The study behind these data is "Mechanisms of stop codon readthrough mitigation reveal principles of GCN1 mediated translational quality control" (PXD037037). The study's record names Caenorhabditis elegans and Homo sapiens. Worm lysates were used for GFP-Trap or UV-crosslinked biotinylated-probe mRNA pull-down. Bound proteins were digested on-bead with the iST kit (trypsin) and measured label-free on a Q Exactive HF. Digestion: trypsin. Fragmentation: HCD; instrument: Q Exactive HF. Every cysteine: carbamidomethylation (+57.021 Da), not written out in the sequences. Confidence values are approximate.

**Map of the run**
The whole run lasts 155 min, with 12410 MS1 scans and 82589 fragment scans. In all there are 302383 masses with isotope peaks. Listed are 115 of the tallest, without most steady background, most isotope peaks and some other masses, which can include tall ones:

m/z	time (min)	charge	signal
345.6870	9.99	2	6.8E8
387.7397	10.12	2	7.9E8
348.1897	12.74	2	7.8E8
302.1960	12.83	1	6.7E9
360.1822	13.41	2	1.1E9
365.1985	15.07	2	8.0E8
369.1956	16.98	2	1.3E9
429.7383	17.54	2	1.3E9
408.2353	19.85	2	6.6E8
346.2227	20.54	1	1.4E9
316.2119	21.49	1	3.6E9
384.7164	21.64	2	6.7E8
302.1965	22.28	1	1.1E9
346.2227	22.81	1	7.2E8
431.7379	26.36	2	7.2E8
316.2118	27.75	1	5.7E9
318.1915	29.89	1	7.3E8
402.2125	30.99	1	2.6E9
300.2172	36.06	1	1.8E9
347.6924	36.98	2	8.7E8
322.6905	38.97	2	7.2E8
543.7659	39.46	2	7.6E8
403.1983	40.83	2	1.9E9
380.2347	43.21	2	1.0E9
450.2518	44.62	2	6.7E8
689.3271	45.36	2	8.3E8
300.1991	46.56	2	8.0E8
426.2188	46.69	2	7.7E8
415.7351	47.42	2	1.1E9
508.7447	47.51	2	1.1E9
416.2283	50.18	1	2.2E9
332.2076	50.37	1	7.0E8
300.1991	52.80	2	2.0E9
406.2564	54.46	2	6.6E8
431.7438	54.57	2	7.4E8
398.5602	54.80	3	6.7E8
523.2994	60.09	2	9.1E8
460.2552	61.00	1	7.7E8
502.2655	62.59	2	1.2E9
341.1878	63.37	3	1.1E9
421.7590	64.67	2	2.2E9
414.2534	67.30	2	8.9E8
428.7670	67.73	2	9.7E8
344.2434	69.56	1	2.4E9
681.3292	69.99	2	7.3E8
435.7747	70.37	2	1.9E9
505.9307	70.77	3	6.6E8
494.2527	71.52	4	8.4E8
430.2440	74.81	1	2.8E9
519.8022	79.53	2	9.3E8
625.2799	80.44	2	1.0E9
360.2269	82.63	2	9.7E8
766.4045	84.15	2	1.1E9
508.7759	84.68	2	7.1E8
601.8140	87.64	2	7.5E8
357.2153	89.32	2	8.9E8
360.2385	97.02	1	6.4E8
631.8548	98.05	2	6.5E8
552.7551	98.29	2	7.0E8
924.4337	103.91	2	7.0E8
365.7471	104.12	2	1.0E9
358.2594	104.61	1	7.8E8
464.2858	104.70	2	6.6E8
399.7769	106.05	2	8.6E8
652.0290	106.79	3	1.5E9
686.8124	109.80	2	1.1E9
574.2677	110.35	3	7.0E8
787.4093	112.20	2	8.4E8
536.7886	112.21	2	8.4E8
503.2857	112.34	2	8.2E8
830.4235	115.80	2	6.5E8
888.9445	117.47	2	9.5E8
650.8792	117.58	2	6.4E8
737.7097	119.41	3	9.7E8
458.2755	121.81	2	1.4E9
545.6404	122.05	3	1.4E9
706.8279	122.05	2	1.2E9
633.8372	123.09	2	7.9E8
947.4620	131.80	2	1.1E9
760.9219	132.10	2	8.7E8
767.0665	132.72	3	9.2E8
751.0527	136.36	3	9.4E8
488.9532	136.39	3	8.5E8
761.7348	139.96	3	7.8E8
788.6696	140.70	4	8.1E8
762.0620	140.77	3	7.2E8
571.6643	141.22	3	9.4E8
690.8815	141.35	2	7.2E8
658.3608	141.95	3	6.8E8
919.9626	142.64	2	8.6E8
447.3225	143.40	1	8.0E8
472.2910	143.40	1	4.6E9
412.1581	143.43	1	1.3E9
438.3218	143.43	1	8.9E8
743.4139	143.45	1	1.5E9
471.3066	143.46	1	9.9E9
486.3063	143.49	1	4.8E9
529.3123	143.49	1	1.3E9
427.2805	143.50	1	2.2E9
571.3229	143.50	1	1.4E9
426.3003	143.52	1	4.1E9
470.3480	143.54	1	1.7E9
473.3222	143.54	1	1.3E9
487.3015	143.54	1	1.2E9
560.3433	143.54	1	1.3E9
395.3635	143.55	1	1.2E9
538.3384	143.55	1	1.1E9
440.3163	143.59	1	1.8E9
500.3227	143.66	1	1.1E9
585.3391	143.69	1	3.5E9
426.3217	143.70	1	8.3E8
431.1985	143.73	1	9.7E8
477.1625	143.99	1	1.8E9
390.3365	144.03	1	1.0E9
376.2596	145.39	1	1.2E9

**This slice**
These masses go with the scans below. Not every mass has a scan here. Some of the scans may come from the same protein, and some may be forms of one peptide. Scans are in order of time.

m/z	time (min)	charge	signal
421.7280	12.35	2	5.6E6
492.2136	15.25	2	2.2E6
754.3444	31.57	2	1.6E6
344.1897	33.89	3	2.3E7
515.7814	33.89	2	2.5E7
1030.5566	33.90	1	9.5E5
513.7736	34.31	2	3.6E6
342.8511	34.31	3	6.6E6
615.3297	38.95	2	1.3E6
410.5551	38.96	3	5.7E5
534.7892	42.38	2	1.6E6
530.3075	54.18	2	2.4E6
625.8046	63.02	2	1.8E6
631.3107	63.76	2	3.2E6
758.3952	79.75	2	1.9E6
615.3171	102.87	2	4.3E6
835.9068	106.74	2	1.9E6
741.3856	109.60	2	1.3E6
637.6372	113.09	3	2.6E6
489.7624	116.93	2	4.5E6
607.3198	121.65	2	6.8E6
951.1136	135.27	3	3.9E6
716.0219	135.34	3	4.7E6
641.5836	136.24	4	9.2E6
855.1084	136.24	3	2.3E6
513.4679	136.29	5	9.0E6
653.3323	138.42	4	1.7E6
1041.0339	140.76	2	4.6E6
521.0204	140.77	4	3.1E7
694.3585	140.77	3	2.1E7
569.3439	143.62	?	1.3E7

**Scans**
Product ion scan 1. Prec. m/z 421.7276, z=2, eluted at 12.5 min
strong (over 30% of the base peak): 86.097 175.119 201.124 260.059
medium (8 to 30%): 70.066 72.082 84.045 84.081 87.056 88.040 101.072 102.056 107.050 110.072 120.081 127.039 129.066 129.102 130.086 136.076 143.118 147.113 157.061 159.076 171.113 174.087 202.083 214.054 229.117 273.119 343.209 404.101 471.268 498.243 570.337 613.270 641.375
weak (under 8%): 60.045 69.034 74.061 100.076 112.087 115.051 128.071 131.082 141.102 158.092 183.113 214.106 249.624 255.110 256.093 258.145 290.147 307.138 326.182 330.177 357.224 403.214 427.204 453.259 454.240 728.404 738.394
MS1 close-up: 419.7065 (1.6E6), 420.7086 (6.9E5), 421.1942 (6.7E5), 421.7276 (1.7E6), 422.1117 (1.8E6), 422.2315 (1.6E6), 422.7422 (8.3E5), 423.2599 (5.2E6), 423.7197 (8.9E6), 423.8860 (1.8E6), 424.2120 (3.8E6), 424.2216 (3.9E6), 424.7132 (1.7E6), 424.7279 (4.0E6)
Peptide: NSAVQPAR (near certain, 99%)
From: Polypeptide N-acetylgalactosaminyltransferase 5 (gly-5, Q95ZJ1)
Ion assignments:
| m/z | ion |
|---|---|
| 60.045 | immonium S |
| 70.066 | immonium P |
| 72.082 | immonium V |
| 84.045 | immonium Q-NH3 |
| 87.056 | a1 |
| 101.072 | immonium Q |
| 112.087 | immonium R-NH3 |
| 158.092 | y1-NH3 |
| 174.087 | a2 |
| 175.119 | y1 |
| 202.083 | b2 |
| 255.110 | b3-H2O |
| 256.093 | b3-NH3 |
| 258.145 | int. SAV |
| 273.119 | b3 |
| 326.182 | y3-NH3 |
| 343.209 | y3 |
| 453.259 | y4-H2O |
| 454.240 | y4-NH3 |
| 471.268 | y4 |
| 570.337 | y5 |
| 641.375 | y6 |
| 728.404 | y7 |

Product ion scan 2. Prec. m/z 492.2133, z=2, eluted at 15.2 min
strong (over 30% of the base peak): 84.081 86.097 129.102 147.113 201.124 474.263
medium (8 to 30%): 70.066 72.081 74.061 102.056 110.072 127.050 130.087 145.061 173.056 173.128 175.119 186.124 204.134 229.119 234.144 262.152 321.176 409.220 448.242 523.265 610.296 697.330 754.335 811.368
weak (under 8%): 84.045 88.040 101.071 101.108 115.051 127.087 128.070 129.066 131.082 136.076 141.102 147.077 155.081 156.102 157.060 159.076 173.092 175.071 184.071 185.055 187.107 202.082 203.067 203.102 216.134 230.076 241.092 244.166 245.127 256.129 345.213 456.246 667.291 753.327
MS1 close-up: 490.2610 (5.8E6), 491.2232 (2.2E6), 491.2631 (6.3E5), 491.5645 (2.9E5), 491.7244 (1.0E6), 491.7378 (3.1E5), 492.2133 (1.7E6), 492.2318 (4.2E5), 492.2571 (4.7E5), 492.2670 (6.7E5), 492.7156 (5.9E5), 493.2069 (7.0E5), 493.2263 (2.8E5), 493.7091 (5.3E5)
Peptide: GDGGSSNFSR (near certain, 99%)
From: ATP-dependent RNA helicase laf-1 (laf-1, D0PV95)
Ion assignments:
| m/z | ion |
|---|---|
| 88.040 | immonium D |
| 145.061 | a2 |
| 173.056 | b2 |
| 175.119 | y1 |
| 202.082 | a3 |
| 230.076 | b3 |
| 245.127 | y2-NH3 |
| 262.152 | y2 |
| 409.220 | y3 |
| 523.265 | y4 |
| 610.296 | y5 |
| 697.330 | y6 |
| 811.368 | y8 |

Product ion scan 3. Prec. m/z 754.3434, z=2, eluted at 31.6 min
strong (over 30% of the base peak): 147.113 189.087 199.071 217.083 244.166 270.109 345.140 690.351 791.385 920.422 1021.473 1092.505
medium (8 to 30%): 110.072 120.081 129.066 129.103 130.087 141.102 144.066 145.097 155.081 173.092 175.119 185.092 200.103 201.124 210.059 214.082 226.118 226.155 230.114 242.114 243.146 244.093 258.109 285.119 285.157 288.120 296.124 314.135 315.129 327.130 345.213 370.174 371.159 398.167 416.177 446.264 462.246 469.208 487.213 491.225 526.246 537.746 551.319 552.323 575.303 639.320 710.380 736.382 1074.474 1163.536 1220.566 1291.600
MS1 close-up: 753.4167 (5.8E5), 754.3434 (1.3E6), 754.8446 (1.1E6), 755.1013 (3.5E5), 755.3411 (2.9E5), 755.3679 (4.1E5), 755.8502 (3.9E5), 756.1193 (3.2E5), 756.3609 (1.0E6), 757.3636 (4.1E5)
Peptide: DTAGAATETDETTPK (near certain, 99%)
From: Prion-like-(Q/N-rich)-domain-bearing protein (pqn-27, O02238)
Ion assignments:
| m/z | ion |
|---|---|
| 129.066 | int. AG |
| 129.103 | y1-H2O |
| 130.087 | y1-NH3 |
| 145.097 | int. TA-CO |
| 147.113 | y1 |
| 155.081 | int. TA-H2O |
| 173.092 | int. TA |
| 189.087 | a2 |
| 199.071 | b2-H2O |
| 200.103 | int. AGA |
| 217.083 | b2 |
| 226.155 | y2-H2O |
| 230.114 | int. TAG |
| 244.166 | y2 |
| 270.109 | b3-H2O |
| 288.120 | b3 |
| 327.130 | b4-H2O |
| 345.140 | b4 |
| 345.213 | y3 |
| 398.167 | b5-H2O |
| 416.177 | b5 |
| 446.264 | y4 |
| 469.208 | b6-H2O |
| 487.213 | b6 |
| 537.746 | y10-H2O++ |
| 575.303 | y5 |
| 791.385 | y7 |
| 920.422 | y8 |
| 1021.473 | y9 |
| 1092.505 | y10 |
| 1163.536 | y11 |
| 1220.566 | y12 |
| 1291.600 | y13 |

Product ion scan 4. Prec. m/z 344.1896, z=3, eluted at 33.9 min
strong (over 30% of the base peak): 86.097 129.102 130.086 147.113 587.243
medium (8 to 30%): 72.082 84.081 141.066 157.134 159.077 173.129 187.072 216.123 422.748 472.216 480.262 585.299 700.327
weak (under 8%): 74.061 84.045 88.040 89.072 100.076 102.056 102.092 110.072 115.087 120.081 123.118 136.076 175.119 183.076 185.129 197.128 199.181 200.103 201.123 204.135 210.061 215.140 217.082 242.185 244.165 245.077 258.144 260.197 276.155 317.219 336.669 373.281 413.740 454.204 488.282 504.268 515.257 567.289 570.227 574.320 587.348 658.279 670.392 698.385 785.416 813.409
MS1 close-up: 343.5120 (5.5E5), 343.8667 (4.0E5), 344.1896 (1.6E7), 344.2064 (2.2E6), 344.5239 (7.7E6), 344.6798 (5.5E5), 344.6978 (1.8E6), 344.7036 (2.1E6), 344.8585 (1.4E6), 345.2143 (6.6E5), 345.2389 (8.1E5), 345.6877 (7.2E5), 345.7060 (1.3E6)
Peptide: ADERADLIK (near certain, 99%)
From: Cytochrome c 2.1 (cyc-2.1, P19974) (or a close relative)
Ion assignments:
| m/z | ion |
|---|---|
| 74.061 | y1++ |
| 84.045 | immonium E-H2O |
| 84.081 | immonium K-NH3 |
| 86.097 | immonium L/I |
| 88.040 | immonium D |
| 102.056 | immonium E |
| 129.102 | y1-H2O |
| 130.086 | y1-NH3 |
| 147.113 | y1 |
| 159.077 | a2 |
| 187.072 | b2 |
| 217.082 | int. DE-CO |
| 242.185 | y2-H2O |
| 245.077 | int. DE |
| 260.197 | y2 |
| 373.281 | y3 |
| 413.740 | y7-H2O++ |
| 422.748 | y7++ |
| 454.204 | b4-H2O |
| 472.216 | b4 |
| 480.262 | y8++ |
| 658.279 | b6 |

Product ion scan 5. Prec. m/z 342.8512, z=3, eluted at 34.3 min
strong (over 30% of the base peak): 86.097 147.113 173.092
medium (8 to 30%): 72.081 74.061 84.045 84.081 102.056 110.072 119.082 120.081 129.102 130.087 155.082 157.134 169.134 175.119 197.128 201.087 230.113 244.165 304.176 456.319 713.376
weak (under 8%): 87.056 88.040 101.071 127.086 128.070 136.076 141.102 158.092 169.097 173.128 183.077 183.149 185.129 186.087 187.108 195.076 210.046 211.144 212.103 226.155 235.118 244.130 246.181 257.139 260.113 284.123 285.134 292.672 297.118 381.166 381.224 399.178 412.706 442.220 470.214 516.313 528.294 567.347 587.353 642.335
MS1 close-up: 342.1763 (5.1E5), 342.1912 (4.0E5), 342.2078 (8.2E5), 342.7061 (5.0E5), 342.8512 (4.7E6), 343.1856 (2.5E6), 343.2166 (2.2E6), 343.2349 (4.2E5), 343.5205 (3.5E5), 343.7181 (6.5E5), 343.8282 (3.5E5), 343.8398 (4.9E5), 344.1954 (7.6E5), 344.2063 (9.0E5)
Peptide: IAEANFHPK (near certain, 99%)
From: Polypeptide N-acetylgalactosaminyltransferase 5 (gly-5, Q95ZJ1)
Ion assignments:
| m/z | ion |
|---|---|
| 74.061 | y1++ |
| 84.045 | immonium E-H2O |
| 84.081 | immonium K-NH3 |
| 86.097 | immonium L/I |
| 87.056 | immonium N |
| 102.056 | immonium E |
| 110.072 | immonium H |
| 120.081 | immonium F |
| 129.102 | y1-H2O |
| 130.087 | y1-NH3 |
| 147.113 | y1 |
| 157.134 | a2 |
| 158.092 | int. AN-CO |
| 173.092 | int. AE-CO |
| 183.077 | int. AE-H2O |
| 185.129 | b2 |
| 186.087 | int. AN |
| 201.087 | int. AE |
| 226.155 | y2-H2O |
| 235.118 | int. HP |
| 244.165 | y2 |
| 257.139 | int. FH-CO |
| 285.134 | int. FH |
| 381.224 | y3 |
| 399.178 | int. NFH |
| 412.706 | y7-H2O++ |
| 470.214 | int. ANFH |
| 528.294 | y4 |
| 642.335 | y5 |
| 713.376 | y6 |

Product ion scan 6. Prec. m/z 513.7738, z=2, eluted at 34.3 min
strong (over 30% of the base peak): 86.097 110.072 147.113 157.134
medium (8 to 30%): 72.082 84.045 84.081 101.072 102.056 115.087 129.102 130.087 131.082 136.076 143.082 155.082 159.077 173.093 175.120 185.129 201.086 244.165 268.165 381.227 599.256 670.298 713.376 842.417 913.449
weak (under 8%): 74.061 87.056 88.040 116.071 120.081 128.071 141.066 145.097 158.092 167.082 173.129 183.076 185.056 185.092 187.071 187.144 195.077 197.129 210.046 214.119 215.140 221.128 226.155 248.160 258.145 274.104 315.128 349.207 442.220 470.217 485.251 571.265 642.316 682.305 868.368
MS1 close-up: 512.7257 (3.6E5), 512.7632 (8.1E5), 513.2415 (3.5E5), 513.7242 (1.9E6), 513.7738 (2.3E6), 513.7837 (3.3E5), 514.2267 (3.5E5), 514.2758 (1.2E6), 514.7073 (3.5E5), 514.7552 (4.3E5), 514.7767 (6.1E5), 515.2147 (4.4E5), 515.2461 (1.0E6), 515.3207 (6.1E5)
The same neutral mass as scan 5, in a different charge state and at about the same time. Shared peaks include scan 5's b2, y1, y2, y3 and y6.
Peptide: IAEANFHPK (near certain, 99%)
From: Polypeptide N-acetylgalactosaminyltransferase 5 (gly-5, Q95ZJ1)
Ion assignments:
| m/z | ion |
|---|---|
| 84.045 | immonium E-H2O |
| 84.081 | immonium K-NH3 |
| 86.097 | immonium L/I |
| 87.056 | immonium N |
| 102.056 | immonium E |
| 110.072 | immonium H |
| 120.081 | immonium F |
| 129.102 | y1-H2O |
| 130.087 | y1-NH3 |
| 147.113 | y1 |
| 157.134 | a2 |
| 173.093 | int. AE-CO |
| 183.076 | int. AE-H2O |
| 185.129 | b2 |
| 201.086 | int. AE |
| 226.155 | y2-H2O |
| 244.165 | y2 |
| 315.128 | int. EAN |
| 381.227 | y3 |
| 470.217 | int. ANFH |
| 713.376 | y6 |
| 842.417 | y7 |
| 913.449 | y8 |

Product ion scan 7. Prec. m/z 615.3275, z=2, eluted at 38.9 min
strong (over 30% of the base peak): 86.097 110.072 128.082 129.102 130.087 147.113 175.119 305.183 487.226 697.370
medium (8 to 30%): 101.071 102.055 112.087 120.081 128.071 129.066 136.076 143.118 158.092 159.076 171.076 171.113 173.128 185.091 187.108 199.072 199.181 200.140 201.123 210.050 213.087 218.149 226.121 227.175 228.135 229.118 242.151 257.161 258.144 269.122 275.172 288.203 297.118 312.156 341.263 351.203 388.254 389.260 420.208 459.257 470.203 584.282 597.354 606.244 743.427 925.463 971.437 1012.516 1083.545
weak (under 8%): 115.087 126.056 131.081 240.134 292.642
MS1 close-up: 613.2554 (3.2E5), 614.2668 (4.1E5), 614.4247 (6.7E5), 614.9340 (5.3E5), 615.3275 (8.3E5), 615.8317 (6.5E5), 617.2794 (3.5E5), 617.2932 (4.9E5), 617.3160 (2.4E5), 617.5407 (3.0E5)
Peptide: RSAGDPIIDSAK (near certain, 99%)
From: RNA-binding protein rnp-1 (rnp-1, Q10667)
Ion assignments:
| m/z | ion |
|---|---|
| 86.097 | immonium L/I |
| 112.087 | immonium R-NH3 |
| 129.102 | y1-H2O |
| 130.087 | y1-NH3 |
| 147.113 | y1 |
| 200.140 | y2-H2O |
| 201.123 | y2-NH3 |
| 218.149 | y2 |
| 292.642 | b6++ |
| 305.183 | y3 |
| 420.208 | y4 |
| 470.203 | b5-NH3 |
| 487.226 | b5 |
| 584.282 | b6 |
| 697.370 | b7 |
| 743.427 | y7 |
| 925.463 | b9 |
| 1012.516 | b10 |
| 1083.545 | b11 |

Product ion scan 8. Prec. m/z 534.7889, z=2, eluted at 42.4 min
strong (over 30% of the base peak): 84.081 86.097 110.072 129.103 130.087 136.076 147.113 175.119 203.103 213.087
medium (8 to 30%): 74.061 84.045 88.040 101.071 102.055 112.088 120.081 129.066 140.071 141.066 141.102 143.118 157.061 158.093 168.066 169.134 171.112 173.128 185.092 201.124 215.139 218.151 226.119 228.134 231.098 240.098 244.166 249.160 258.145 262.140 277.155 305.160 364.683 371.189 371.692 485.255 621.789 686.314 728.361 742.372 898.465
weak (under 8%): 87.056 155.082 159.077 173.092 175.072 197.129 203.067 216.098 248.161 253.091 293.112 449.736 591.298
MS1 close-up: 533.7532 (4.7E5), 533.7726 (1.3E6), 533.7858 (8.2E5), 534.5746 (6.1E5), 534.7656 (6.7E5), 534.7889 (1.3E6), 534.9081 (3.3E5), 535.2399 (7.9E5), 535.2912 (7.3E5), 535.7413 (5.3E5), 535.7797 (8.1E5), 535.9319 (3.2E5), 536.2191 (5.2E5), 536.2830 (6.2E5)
Peptide: VAGLHDTLDK (near certain, 99%)
From: Conserved oligomeric Golgi complex subunit 5 (cogc-5, P91151)
Ion assignments:
| m/z | ion |
|---|---|
| 74.061 | immonium T |
| 84.081 | immonium K-NH3 |
| 86.097 | immonium L/I |
| 88.040 | immonium D |
| 110.072 | immonium H |
| 129.103 | y1-H2O |
| 130.087 | y1-NH3 |
| 143.118 | a2 |
| 147.113 | y1 |
| 171.112 | b2 |
| 228.134 | b3 |
| 262.140 | y2 |
| 364.683 | y6++ |
| 449.736 | y8++ |
| 485.255 | y9++ |
| 591.298 | y5 |
| 728.361 | y6 |
| 898.465 | y8 |

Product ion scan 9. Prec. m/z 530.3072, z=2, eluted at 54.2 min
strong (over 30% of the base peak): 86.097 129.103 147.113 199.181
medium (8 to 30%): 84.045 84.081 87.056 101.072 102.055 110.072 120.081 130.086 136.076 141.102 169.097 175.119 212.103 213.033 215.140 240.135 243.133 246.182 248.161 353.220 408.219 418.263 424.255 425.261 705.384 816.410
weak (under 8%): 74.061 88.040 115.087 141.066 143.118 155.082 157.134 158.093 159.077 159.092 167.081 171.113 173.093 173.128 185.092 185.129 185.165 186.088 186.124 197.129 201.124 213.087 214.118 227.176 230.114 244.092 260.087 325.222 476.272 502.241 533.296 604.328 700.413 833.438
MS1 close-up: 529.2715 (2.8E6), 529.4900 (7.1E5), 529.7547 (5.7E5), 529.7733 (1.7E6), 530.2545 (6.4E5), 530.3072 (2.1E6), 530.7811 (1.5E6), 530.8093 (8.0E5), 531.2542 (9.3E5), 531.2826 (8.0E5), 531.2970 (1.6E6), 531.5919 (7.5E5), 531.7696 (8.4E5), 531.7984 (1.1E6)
Peptide: LIQTADGITK (near certain, 99%)
From: Conserved oligomeric Golgi complex subunit 5 (cogc-5, P91151)
Ion assignments:
| m/z | ion |
|---|---|
| 74.061 | immonium T |
| 84.045 | immonium Q-NH3 |
| 84.081 | immonium K-NH3 |
| 86.097 | immonium L/I |
| 88.040 | immonium D |
| 101.072 | immonium Q |
| 129.103 | y1-H2O |
| 130.086 | y1-NH3 |
| 147.113 | y1 |
| 199.181 | a2 |
| 227.176 | b2 |
| 244.092 | int. ADG |
| 248.161 | y2 |
| 408.219 | y8-H2O++ |
| 418.263 | y4 |
| 533.296 | y5 |
| 604.328 | y6 |
| 705.384 | y7 |
| 816.410 | y8-NH3 |
| 833.438 | y8 |

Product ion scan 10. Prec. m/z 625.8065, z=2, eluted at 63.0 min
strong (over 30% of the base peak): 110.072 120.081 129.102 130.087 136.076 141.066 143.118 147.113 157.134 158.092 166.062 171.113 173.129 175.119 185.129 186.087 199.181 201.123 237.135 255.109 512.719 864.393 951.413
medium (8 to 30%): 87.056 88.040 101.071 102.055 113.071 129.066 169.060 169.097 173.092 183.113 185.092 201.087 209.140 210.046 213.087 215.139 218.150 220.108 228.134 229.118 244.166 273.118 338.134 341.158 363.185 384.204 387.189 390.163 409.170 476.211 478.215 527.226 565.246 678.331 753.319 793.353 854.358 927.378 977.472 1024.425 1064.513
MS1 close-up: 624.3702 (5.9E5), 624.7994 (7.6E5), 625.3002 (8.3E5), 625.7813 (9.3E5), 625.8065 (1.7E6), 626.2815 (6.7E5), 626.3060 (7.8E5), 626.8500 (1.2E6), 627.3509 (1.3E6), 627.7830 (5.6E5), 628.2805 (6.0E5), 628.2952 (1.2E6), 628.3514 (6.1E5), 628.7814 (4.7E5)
Peptide: NASLADLSDSEK at M+1 (very likely, 90%)
From: DUF3402 domain-containing protein (farl-11, A0A1D3PCL0)
Ion assignments:
| m/z | ion |
|---|---|
| 87.056 | a1 |
| 88.040 | immonium D |
| 102.055 | immonium E |
| 129.102 | y1-H2O |
| 130.087 | y1-NH3 |
| 147.113 | y1 |
| 158.092 | a2 |
| 169.060 | b2-NH3 |
| 186.087 | b2 |
| 255.109 | b3-H2O |
| 273.118 | b3 |
| 363.185 | y3 |
| 387.189 | int. SLAD |
| 478.215 | y4 |
| 565.246 | y5 |
| 678.331 | y6 |
| 793.353 | y7 |
| 864.393 | y8 |
| 977.472 | y9 |
| 1064.513 | y10 |

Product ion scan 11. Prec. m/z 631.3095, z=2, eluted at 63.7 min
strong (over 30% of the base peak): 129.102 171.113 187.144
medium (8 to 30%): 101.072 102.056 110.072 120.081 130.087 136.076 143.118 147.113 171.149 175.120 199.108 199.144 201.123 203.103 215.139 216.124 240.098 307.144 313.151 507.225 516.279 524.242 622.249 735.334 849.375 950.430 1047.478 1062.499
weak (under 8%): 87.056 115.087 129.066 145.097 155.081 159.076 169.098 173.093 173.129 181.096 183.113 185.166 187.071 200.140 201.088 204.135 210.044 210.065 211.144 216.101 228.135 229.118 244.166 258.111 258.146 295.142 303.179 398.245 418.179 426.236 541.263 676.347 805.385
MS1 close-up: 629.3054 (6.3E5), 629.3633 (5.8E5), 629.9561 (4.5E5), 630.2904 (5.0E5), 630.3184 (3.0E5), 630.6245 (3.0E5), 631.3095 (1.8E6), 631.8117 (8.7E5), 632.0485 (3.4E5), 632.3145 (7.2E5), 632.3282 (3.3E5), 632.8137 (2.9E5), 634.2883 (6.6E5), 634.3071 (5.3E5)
Peptide: TLPTNIDAECK (near certain, 99%)
From: Polypeptide N-acetylgalactosaminyltransferase 5 (gly-5, Q95ZJ1)
Ion assignments:
| m/z | ion |
|---|---|
| 87.056 | immonium N |
| 102.056 | immonium E |
| 129.102 | y1-H2O |
| 130.087 | y1-NH3 |
| 147.113 | y1 |
| 187.144 | a2 |
| 215.139 | b2 |
| 295.142 | int. PTN-H2O |
| 307.144 | y2 |
| 313.151 | int. PTN |
| 418.179 | y3-H2O |
| 426.236 | int. LPTN |
| 507.225 | y4 |
| 524.242 | y9++ |
| 541.263 | int. PTNID |
| 622.249 | y5 |
| 735.334 | y6 |
| 849.375 | y7 |
| 950.430 | y8 |
| 1047.478 | y9 |

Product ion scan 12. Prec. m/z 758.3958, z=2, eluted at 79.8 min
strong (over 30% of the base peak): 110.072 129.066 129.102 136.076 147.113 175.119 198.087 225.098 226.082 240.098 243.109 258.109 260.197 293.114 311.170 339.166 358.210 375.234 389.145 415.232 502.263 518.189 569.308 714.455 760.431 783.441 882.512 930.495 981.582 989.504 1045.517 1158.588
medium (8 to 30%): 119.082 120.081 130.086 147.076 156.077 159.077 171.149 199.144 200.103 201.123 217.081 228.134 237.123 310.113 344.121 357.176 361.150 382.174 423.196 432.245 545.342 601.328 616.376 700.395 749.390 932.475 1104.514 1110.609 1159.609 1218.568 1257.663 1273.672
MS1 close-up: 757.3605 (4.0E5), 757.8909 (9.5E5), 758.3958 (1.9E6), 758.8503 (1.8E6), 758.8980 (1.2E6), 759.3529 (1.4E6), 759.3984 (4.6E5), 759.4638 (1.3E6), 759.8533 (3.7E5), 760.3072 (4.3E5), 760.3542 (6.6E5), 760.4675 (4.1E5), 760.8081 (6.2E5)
Peptide: QNYEVVTIHGDLK (near certain, 99%)
From: ATP-dependent RNA helicase laf-1 (laf-1, D0PV95)
Ion assignments:
| m/z | ion |
|---|---|
| 110.072 | immonium H |
| 129.102 | y1-H2O |
| 130.086 | y1-NH3 |
| 136.076 | immonium Y |
| 147.113 | y1 |
| 225.098 | b2-H2O |
| 226.082 | b2-NH3 |
| 243.109 | b2 |
| 260.197 | y2 |
| 310.113 | int. HGD |
| 389.145 | b3-NH3 |
| 423.196 | int. IHGD |
| 432.245 | y4 |
| 518.189 | b4-NH3 |
| 569.308 | y5 |
| 749.390 | precursor-H2O++ |
| 783.441 | y7 |
| 882.512 | y8 |
| 981.582 | y9 |
| 1110.609 | y10 |
| 1273.672 | y11 |

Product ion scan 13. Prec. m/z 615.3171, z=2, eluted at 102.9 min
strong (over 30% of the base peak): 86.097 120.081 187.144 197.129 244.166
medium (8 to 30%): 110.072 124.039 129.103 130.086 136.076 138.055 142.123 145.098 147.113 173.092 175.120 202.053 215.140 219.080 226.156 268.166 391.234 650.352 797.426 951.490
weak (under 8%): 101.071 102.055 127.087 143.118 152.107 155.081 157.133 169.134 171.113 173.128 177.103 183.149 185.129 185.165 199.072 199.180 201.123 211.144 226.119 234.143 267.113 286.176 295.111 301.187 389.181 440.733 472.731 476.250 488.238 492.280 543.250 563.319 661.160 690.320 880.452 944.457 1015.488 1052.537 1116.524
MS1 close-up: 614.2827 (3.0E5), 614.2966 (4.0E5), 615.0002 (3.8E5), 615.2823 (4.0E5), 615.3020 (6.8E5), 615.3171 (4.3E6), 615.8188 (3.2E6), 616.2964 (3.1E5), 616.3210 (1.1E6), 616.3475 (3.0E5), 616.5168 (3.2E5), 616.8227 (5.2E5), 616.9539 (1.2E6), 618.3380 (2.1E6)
Peptide: ITAM(ox)FSATFPK (near certain, 99%)
From: ATP-dependent RNA helicase laf-1 (laf-1, D0PV95)
Ion assignments:
| m/z | ion |
|---|---|
| 86.097 | immonium L/I |
| 120.081 | immonium F |
| 129.103 | y1-H2O |
| 130.086 | y1-NH3 |
| 145.098 | int. TA-CO |
| 147.113 | y1 |
| 155.081 | int. TA-H2O |
| 173.092 | int. TA |
| 187.144 | a2 |
| 197.129 | b2-H2O |
| 215.140 | b2 |
| 219.080 | int. AM(ox) |
| 226.156 | y2-H2O |
| 244.166 | y2 |
| 268.166 | b3-H2O |
| 286.176 | b3 |
| 295.111 | int. M(ox)F |
| 391.234 | y3 |
| 440.733 | y8-CH4SO++ |
| 472.731 | y8++ |
| 492.280 | y4 |
| 563.319 | y5 |
| 650.352 | y6 |
| 797.426 | y7 |
| 880.452 | y8-CH4SO |
| 944.457 | y8 |
| 951.490 | y9-CH4SO |
| 1015.488 | y9 |
| 1052.537 | y10-CH4SO |

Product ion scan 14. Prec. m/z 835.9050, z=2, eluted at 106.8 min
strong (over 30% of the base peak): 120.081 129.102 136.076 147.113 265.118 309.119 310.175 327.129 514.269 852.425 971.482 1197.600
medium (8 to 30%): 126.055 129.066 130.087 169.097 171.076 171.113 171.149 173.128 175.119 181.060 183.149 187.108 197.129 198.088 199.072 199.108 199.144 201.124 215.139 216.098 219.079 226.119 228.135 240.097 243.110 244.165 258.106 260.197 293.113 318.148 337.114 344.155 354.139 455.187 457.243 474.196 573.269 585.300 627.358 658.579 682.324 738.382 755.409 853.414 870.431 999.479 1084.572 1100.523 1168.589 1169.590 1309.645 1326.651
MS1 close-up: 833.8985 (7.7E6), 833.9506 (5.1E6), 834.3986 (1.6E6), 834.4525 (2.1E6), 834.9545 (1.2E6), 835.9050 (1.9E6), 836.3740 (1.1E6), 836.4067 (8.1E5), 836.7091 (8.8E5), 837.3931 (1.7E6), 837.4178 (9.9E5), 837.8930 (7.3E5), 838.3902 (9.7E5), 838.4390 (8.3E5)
Peptide: ESQQNLTDQLGFYK (near certain, 99%)
From: PH domain-containing protein (tbc-2, Q23419)
Ion assignments:
| m/z | ion |
|---|---|
| 120.081 | immonium F |
| 129.102 | y1-H2O |
| 130.087 | y1-NH3 |
| 136.076 | immonium Y |
| 147.113 | y1 |
| 171.113 | int. LG |
| 197.129 | int. LT-H2O |
| 198.088 | int. SQ-H2O |
| 199.072 | b2-H2O |
| 215.139 | int. LT |
| 216.098 | int. SQ |
| 228.135 | int. NL |
| 243.110 | int. QN |
| 310.175 | y2 |
| 327.129 | b3-H2O |
| 344.155 | int. SQQ |
| 455.187 | b4-H2O |
| 457.243 | y3 |
| 514.269 | y4 |
| 627.358 | y5 |
| 682.324 | b6-H2O |
| 738.382 | y6-NH3 |
| 755.409 | y6 |
| 852.425 | y7-H2O |
| 853.414 | y7-NH3 |
| 870.431 | y7 |
| 971.482 | y8 |
| 1084.572 | y9 |
| 1309.645 | y11-NH3 |
| 1326.651 | y11 |

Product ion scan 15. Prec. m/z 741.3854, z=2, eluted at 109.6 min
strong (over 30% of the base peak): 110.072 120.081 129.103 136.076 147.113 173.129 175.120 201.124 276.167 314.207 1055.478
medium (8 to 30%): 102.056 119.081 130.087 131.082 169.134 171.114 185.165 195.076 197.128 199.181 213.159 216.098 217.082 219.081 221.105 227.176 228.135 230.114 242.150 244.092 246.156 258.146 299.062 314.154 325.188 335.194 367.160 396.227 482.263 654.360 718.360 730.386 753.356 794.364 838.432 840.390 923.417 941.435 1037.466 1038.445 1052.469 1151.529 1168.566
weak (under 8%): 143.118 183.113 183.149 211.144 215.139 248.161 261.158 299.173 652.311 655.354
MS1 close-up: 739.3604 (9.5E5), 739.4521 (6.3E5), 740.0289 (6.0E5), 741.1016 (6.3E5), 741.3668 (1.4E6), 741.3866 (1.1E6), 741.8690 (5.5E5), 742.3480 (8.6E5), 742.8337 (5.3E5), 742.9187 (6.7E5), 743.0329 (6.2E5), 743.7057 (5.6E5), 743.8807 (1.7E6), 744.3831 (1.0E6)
Peptide: SLLLNTSTNFDTR (near certain, 99%)
From: Helicase ssl-1 (ssl-1, Q9NEL2)
Ion assignments:
| m/z | ion |
|---|---|
| 120.081 | immonium F |
| 173.129 | a2 |
| 175.120 | y1 |
| 183.113 | b2-H2O |
| 199.181 | int. LL-CO |
| 201.124 | b2 |
| 216.098 | int. NT |
| 217.082 | int. DT |
| 227.176 | int. LL |
| 228.135 | int. LN |
| 276.167 | y2 |
| 314.207 | b3 |
| 652.311 | y5 |
| 753.356 | y6 |
| 840.390 | y7 |
| 923.417 | y8-H2O |
| 941.435 | y8 |
| 1037.466 | y9-H2O |
| 1038.445 | y9-NH3 |
| 1055.478 | y9 |
| 1151.529 | y10-NH3 |
| 1168.566 | y10 |

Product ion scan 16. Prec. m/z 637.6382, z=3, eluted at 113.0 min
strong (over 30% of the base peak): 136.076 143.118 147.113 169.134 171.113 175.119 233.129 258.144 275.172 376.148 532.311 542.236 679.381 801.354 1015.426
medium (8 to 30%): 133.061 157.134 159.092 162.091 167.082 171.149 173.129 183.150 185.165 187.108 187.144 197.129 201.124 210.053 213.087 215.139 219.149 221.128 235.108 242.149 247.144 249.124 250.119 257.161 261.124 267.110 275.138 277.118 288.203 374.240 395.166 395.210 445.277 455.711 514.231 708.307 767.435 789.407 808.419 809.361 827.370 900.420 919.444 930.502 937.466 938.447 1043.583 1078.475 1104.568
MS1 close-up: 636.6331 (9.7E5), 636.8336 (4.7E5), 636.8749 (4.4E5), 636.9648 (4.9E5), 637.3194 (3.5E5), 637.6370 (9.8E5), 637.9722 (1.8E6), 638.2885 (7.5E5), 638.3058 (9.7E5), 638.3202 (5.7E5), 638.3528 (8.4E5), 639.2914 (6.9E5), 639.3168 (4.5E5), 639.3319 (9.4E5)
Peptide: HEQFPSTFEEFSAVQK (near certain, 99%)
From: DUF3402 domain-containing protein (farl-11, A0A1D3PCL0)
Ion assignments:
| m/z | ion |
|---|---|
| 147.113 | y1 |
| 257.161 | y2-H2O |
| 258.144 | y2-NH3 |
| 267.110 | b2 |
| 275.172 | y2 |
| 374.240 | y3 |
| 395.166 | b3 |
| 445.277 | y4 |
| 532.311 | y5 |
| 542.236 | b4 |
| 679.381 | y6 |
| 708.307 | b6-H2O |
| 808.419 | y7 |
| 809.361 | b7-H2O |
| 827.370 | b7 |
| 919.444 | y8-H2O |
| 937.466 | y8 |

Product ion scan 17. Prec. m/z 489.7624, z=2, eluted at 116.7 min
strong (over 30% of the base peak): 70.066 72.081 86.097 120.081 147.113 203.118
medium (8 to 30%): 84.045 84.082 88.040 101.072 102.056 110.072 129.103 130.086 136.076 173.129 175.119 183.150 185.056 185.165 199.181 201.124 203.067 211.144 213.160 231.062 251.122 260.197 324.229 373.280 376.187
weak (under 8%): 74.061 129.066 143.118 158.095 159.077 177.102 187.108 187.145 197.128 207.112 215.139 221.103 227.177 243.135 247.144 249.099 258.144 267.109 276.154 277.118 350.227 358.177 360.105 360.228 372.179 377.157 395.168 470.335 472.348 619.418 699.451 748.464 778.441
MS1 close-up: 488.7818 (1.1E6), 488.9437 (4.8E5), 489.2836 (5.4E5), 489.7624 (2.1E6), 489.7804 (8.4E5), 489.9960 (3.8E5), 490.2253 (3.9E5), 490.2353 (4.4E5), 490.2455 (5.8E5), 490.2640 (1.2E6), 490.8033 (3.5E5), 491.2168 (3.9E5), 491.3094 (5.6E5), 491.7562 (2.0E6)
Peptide: DDEFVLLK (near certain, 99%)
From: Death domain-containing protein (thoc-1, Q9N5E3)
Ion assignments:
| m/z | ion |
|---|---|
| 72.081 | immonium V |
| 84.045 | immonium E-H2O |
| 84.082 | immonium K-NH3 |
| 86.097 | immonium L/I |
| 88.040 | a1 |
| 102.056 | immonium E |
| 120.081 | immonium F |
| 129.103 | y1-H2O |
| 130.086 | y1-NH3 |
| 147.113 | y1 |
| 185.165 | int. VL-CO |
| 199.181 | int. LL-CO |
| 203.067 | a2 |
| 213.160 | int. VL |
| 227.177 | int. LL |
| 231.062 | b2 |
| 247.144 | int. FV |
| 260.197 | y2 |
| 277.118 | int. EF |
| 358.177 | int. EFV-H2O |
| 360.105 | b3 |
| 360.228 | int. FVL |
| 373.280 | y3 |
| 376.187 | int. EFV |
| 472.348 | y4 |
| 619.418 | y5 |
| 748.464 | y6 |

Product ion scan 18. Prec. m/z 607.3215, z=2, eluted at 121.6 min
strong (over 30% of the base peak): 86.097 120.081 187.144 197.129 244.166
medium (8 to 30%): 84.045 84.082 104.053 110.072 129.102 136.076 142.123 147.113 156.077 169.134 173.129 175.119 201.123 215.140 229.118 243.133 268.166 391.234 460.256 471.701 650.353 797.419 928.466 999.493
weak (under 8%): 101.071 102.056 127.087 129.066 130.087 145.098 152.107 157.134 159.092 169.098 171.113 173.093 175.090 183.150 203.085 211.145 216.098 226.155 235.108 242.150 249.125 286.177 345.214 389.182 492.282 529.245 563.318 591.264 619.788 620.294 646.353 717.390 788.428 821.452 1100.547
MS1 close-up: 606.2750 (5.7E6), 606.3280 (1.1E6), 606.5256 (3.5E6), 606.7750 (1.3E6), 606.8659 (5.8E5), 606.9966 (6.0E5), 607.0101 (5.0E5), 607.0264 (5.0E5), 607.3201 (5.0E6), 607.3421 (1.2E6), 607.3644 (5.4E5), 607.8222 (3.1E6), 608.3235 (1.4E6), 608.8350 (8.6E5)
Relative to scan 13, this peptide measures about 15.99 Da lighter. Recurring here: that scan's b3, y1, y2, y3, y4, y5, y6 and y7. Shifted by that mass: that scan's y8 to 928.466, y9 to 999.493.
Peptide: ITAMFSATFPK (near certain, 99%)
From: ATP-dependent RNA helicase laf-1 (laf-1, D0PV95)
Ion assignments:
| m/z | ion |
|---|---|
| 84.082 | immonium K-NH3 |
| 86.097 | immonium L/I |
| 104.053 | immonium M |
| 120.081 | immonium F |
| 129.102 | y1-H2O |
| 130.087 | y1-NH3 |
| 145.098 | int. TA-CO |
| 147.113 | y1 |
| 173.093 | int. TA |
| 175.090 | int. AM-CO |
| 187.144 | a2 |
| 197.129 | b2-H2O |
| 203.085 | int. AM |
| 215.140 | b2 |
| 226.155 | y2-H2O |
| 235.108 | int. FS |
| 244.166 | y2 |
| 249.125 | int. TF |
| 268.166 | b3-H2O |
| 286.177 | b3 |
| 391.234 | y3 |
| 492.282 | y4 |
| 563.318 | y5 |
| 650.353 | y6 |
| 797.419 | y7 |
| 928.466 | y8 |
| 999.493 | y9 |
| 1100.547 | y10 |

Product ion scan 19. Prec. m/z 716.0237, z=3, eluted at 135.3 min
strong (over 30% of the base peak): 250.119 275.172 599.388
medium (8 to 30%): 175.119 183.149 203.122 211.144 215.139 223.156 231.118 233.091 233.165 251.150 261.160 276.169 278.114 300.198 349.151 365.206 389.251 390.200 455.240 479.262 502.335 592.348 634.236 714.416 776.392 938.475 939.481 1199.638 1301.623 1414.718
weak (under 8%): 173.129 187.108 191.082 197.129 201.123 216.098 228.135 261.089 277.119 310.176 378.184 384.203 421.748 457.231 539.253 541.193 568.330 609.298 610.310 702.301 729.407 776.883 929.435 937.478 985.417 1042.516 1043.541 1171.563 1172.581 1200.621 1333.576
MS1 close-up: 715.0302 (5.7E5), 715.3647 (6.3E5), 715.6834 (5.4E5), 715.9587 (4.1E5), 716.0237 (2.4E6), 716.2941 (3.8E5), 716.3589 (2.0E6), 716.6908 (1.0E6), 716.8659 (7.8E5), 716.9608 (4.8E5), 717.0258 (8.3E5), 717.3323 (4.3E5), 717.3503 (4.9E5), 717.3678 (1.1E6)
Peptide: NYAFVHIEEDDVDPIITR (near certain, 99%)
From: RNA-binding protein rnp-1 (rnp-1, Q10667)
Ion assignments:
| m/z | ion |
|---|---|
| 175.119 | y1 |
| 183.149 | int. PI-CO |
| 197.129 | int. IT-H2O |
| 211.144 | int. PI |
| 215.139 | int. IT |
| 223.156 | int. HI-CO |
| 250.119 | a2 |
| 251.150 | int. HI |
| 261.089 | b2-NH3 |
| 276.169 | y2 |
| 278.114 | b2 |
| 300.198 | y5++ |
| 349.151 | b3 |
| 384.203 | int. FVH |
| 389.251 | y3 |
| 455.240 | int. AFVH |
| 479.262 | int. VHIE |
| 502.335 | y4 |
| 599.388 | y5 |
| 714.416 | y6 |
| 776.392 | y13++ |
| 1043.541 | y9 |
| 1172.581 | y10 |
| 1301.623 | y11 |
| 1333.576 | b11 |
| 1414.718 | y12 |

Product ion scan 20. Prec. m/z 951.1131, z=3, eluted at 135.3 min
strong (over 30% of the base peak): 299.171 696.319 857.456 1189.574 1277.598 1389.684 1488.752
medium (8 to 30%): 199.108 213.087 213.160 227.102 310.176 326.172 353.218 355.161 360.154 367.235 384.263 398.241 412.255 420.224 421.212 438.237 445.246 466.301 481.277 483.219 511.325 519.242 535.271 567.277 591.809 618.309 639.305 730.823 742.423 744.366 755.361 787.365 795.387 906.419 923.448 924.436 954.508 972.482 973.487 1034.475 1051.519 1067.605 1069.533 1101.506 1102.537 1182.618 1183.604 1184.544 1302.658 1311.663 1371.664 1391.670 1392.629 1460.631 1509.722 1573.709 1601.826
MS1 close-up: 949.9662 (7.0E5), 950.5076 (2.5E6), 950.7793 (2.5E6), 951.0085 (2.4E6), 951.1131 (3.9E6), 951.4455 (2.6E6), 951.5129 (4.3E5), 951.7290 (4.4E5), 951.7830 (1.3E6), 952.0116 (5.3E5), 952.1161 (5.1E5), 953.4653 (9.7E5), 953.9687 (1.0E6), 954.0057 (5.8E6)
Peptide: LPDFIRDPIDEM(ox)DPEQQVEEQYK at M+1 (near certain, 99%)
From: Death domain-containing protein (thoc-1, Q9N5E3)
Ion assignments:
| m/z | ion |
|---|---|
| 310.176 | y2 |
| 326.172 | b3 |
| 355.161 | int. PEQ |
| 360.154 | int. PDF |
| 420.224 | b7-H2O++ |
| 421.212 | y3-NH3 |
| 438.237 | y3 |
| 483.219 | int. PEQQ |
| 567.277 | y4 |
| 591.809 | b10++ |
| 639.305 | y10++ |
| 696.319 | y5 |
| 742.423 | b6 |
| 744.366 | int. PDFIRD |
| 787.365 | b13++ |
| 795.387 | y6 |
| 857.456 | b7 |
| 906.419 | y7-NH3 |
| 923.448 | y7 |
| 954.508 | b8 |
| 1034.475 | y8-NH3 |
| 1051.519 | y8 |
| 1067.605 | b9 |
| 1182.618 | b10 |
| 1277.598 | y10 |
| 1311.663 | b11 |
| 1392.629 | y11 |
| 1509.722 | b13-CH4SO |
| 1573.709 | b13 |

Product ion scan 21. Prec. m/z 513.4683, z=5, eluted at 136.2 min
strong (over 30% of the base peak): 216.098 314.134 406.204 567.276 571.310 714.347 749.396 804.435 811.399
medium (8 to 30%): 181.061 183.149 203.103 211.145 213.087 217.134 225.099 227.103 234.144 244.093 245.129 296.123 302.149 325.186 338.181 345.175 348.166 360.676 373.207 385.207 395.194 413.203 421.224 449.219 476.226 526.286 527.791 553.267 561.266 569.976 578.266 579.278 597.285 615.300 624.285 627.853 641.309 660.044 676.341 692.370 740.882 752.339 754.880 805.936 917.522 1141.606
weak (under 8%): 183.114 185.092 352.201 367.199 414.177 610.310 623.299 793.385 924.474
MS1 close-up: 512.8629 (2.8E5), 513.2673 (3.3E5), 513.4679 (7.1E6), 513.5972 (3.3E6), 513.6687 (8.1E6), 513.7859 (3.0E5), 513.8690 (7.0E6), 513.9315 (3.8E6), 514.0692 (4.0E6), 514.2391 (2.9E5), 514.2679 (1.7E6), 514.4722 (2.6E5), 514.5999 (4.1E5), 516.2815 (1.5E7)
Peptide: SQQVHFEPLNEISHIFRQPEK (near certain, 99%)
From: Dolichyl-diphosphooligosaccharide--protein glycosyltransferase subunit 2 (ostd-1, P91390)
Ion assignments:
| m/z | ion |
|---|---|
| 216.098 | b2 |
| 325.186 | int. PLN |
| 338.181 | int. ISH |
| 352.201 | y8+++ |
| 373.207 | y3 |
| 414.177 | int. HFE |
| 527.791 | y8++ |
| 569.976 | y14+++ |
| 571.310 | y9++ |
| 627.853 | y10++ |
| 692.370 | y11++ |
| 740.882 | y12-NH3++ |
| 749.396 | y12++ |
| 804.435 | y6 |
| 805.936 | y13++ |
| 917.522 | y7 |
| 1141.606 | y9 |
Further peaks fit a co-eluting peptide: TTPDTVIPFGFESK/3 at m/z 513.60, with b2 203.103, y2 234.144, y5 567.276, b6 615.300, y6 714.347, y7 811.399

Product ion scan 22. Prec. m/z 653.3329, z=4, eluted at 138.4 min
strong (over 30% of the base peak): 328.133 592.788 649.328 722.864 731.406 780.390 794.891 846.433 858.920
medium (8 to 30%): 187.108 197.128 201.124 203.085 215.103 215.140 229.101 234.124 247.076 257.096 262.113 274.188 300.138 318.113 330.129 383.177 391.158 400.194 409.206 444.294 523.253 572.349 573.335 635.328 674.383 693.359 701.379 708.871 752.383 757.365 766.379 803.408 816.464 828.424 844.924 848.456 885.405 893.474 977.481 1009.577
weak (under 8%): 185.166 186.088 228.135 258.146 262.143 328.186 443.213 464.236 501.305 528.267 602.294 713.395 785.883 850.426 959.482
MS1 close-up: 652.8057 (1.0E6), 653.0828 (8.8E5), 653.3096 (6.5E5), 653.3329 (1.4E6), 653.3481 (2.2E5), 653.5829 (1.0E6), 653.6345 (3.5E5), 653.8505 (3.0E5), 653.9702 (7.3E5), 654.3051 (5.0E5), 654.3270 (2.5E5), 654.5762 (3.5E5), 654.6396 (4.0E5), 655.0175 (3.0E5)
Peptide: GARDERIEQELFSGQLSGINFDK at M+1 (near certain, 99%)
From: ATP-dependent RNA helicase laf-1 (laf-1, D0PV95)
Ion assignments:
| m/z | ion |
|---|---|
| 258.146 | int. LSG |
| 262.143 | y2 |
| 400.194 | b4 |
| 409.206 | y3 |
| 464.236 | b8++ |
| 523.253 | y4 |
| 528.267 | b9++ |
| 592.788 | b10++ |
| 649.328 | b11++ |
| 693.359 | y6 |
| 722.864 | b12++ |
| 766.379 | b13++ |
| 780.390 | y7 |
| 785.883 | b14-H2O++ |
| 794.891 | b14++ |
| 858.920 | b15++ |
| 893.474 | y8 |

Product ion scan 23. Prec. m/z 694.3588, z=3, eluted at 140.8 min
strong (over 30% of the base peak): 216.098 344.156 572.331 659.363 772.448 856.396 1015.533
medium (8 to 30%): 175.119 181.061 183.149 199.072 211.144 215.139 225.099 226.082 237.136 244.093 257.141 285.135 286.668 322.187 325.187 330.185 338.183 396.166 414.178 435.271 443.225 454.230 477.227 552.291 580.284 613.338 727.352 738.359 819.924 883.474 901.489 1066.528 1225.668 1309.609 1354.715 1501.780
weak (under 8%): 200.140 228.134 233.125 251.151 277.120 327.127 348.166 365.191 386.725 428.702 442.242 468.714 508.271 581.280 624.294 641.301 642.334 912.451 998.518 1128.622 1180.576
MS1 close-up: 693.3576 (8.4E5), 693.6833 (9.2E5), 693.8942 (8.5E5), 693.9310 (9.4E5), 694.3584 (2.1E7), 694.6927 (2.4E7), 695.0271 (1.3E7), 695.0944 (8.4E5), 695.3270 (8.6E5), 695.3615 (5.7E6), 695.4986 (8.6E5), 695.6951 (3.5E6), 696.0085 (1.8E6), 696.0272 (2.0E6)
Against scan 21, the neutral mass is about 482.25 Da lighter. The peaks in common include that scan's b2. Shifted by that mass, divided by the ion's charge: that scan's y6 to 322.187 (y2 here), y7 to 435.271 (y3 here), y8++ to 286.668 (y4++ here), y9 to 659.363 (y5 here), y9++ to 330.185 (y5++ here).
Peptide: SQQVHFEPLNEISHIFR (near certain, 99%)
From: Dolichyl-diphosphooligosaccharide--protein glycosyltransferase subunit 2 (ostd-1, P91390)
Ion assignments:
| m/z | ion |
|---|---|
| 175.119 | y1 |
| 183.149 | int. PL-CO |
| 199.072 | b2-NH3 |
| 200.140 | int. QV-CO |
| 211.144 | int. PL |
| 216.098 | b2 |
| 225.099 | int. SH |
| 226.082 | int. NE-H2O |
| 228.134 | int. QV |
| 237.136 | int. VH |
| 244.093 | int. NE |
| 251.151 | int. HI |
| 257.141 | int. HF-CO |
| 277.120 | int. FE |
| 285.135 | int. HF |
| 286.668 | y4++ |
| 322.187 | y2 |
| 325.187 | int. PLN |
| 327.127 | b3-NH3 |
| 330.185 | y5++ |
| 338.183 | int. ISH |
| 344.156 | b3 |
| 365.191 | int. QVH |
| 386.725 | y6++ |
| 396.166 | int. HFE-H2O |
| 414.178 | int. HFE |
| 428.702 | b7++ |
| 435.271 | y3 |
| 442.242 | y7-H2O++ |
| 443.225 | b4 |
| 454.230 | int. EPLN |
| 468.714 | b8-NH3++ |
| 477.227 | b8++ |
| 508.271 | y8++ |
| 552.291 | a5 |
| 572.331 | y4 |
| 580.284 | b5 |
| 613.338 | y10++ |
| 642.334 | y5-NH3 |
| 659.363 | y5 |
| 727.352 | b6 |
| 772.448 | y6 |
| 819.924 | y13++ |
| 856.396 | b7 |
| 883.474 | y7-H2O |
| 901.489 | y7 |
| 1015.533 | y8 |
| 1066.528 | b9 |
| 1128.622 | y9 |
| 1180.576 | b10 |
| 1225.668 | y10 |
| 1309.609 | b11 |
| 1354.715 | y11 |
| 1501.780 | y12 |

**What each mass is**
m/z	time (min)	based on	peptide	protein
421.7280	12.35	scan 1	NSAVQPAR	gly-5
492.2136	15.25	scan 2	GDGGSSNFSR	laf-1
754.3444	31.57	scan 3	DTAGAATETDETTPK	pqn-27
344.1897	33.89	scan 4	ADERADLIK	cyc-2.1 (or a close relative)
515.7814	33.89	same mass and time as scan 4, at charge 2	ADERADLIK	cyc-2.1 (or a close relative)
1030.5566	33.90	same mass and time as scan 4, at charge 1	ADERADLIK	cyc-2.1 (or a close relative)
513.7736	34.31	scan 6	IAEANFHPK	gly-5
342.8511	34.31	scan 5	IAEANFHPK	gly-5
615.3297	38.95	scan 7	RSAGDPIIDSAK	rnp-1
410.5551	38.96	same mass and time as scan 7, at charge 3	RSAGDPIIDSAK	rnp-1
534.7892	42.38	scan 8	VAGLHDTLDK	cogc-5
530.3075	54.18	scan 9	LIQTADGITK	cogc-5
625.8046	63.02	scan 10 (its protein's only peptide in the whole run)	NASLADLSDSEK at M+1	farl-11 (rests on one peptide)
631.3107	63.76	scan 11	TLPTNIDAECK	gly-5
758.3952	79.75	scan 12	QNYEVVTIHGDLK	laf-1
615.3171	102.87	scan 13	ITAM(ox)FSATFPK	laf-1
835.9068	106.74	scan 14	ESQQNLTDQLGFYK	tbc-2
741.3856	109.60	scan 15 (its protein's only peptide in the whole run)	SLLLNTSTNFDTR	ssl-1 (rests on one peptide)
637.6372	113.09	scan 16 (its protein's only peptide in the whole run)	HEQFPSTFEEFSAVQK	farl-11 (rests on one peptide)
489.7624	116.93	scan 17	DDEFVLLK	thoc-1
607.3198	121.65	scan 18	ITAMFSATFPK	laf-1
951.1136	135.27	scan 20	LPDFIRDPIDEM(ox)DPEQQVEEQYK at M+1	thoc-1
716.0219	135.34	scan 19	NYAFVHIEEDDVDPIITR	rnp-1
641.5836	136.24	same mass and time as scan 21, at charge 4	SQQVHFEPLNEISHIFRQPEK	ostd-1
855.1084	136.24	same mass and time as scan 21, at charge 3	SQQVHFEPLNEISHIFRQPEK	ostd-1
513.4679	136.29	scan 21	SQQVHFEPLNEISHIFRQPEK	ostd-1
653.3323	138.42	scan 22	GARDERIEQELFSGQLSGINFDK at M+1	laf-1
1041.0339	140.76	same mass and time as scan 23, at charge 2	SQQVHFEPLNEISHIFR	ostd-1
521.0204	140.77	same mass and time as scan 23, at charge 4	SQQVHFEPLNEISHIFR	ostd-1
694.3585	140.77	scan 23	SQQVHFEPLNEISHIFR	ostd-1
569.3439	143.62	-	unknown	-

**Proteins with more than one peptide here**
- Scans 1, 5, 6 and 11: 3 peptides of Polypeptide N-acetylgalactosaminyltransferase 5 (gly-5, Q95ZJ1). These scans cover residues 47-55, 156-166 and 494-501 of its 626 residues.
- Scans 2, 12, 13, 18 and 22: 4 peptides of ATP-dependent RNA helicase laf-1 (laf-1, D0PV95). These scans cover residues 129-138, 191-213, 427-437 and 515-527 of its 708 residues.
- Scans 7 and 19: 2 peptides of RNA-binding protein rnp-1 (rnp-1, Q10667). These scans cover residues 37-54 and 126-137 of its 305 residues.
- Scans 8 and 9: 2 peptides of Conserved oligomeric Golgi complex subunit 5 (cogc-5, P91151). These scans cover residues 41-50 and 417-426 of its 656 residues.
- Scans 10 and 16: 2 peptides of DUF3402 domain-containing protein (farl-11, A0A1D3PCL0). These scans cover residues 123-138 and 262-273 of its 978 residues.
- Scans 17 and 20: 2 peptides of Death domain-containing protein (thoc-1, Q9N5E3). These scans cover residues 26-33 and 450-472 of its 665 residues.
- Scans 21 and 23: 2 peptides of Dolichyl-diphosphooligosaccharide--protein glycosyltransferase subunit 2 (ostd-1, P91390). These scans cover residues 163-183 of its 280 residues.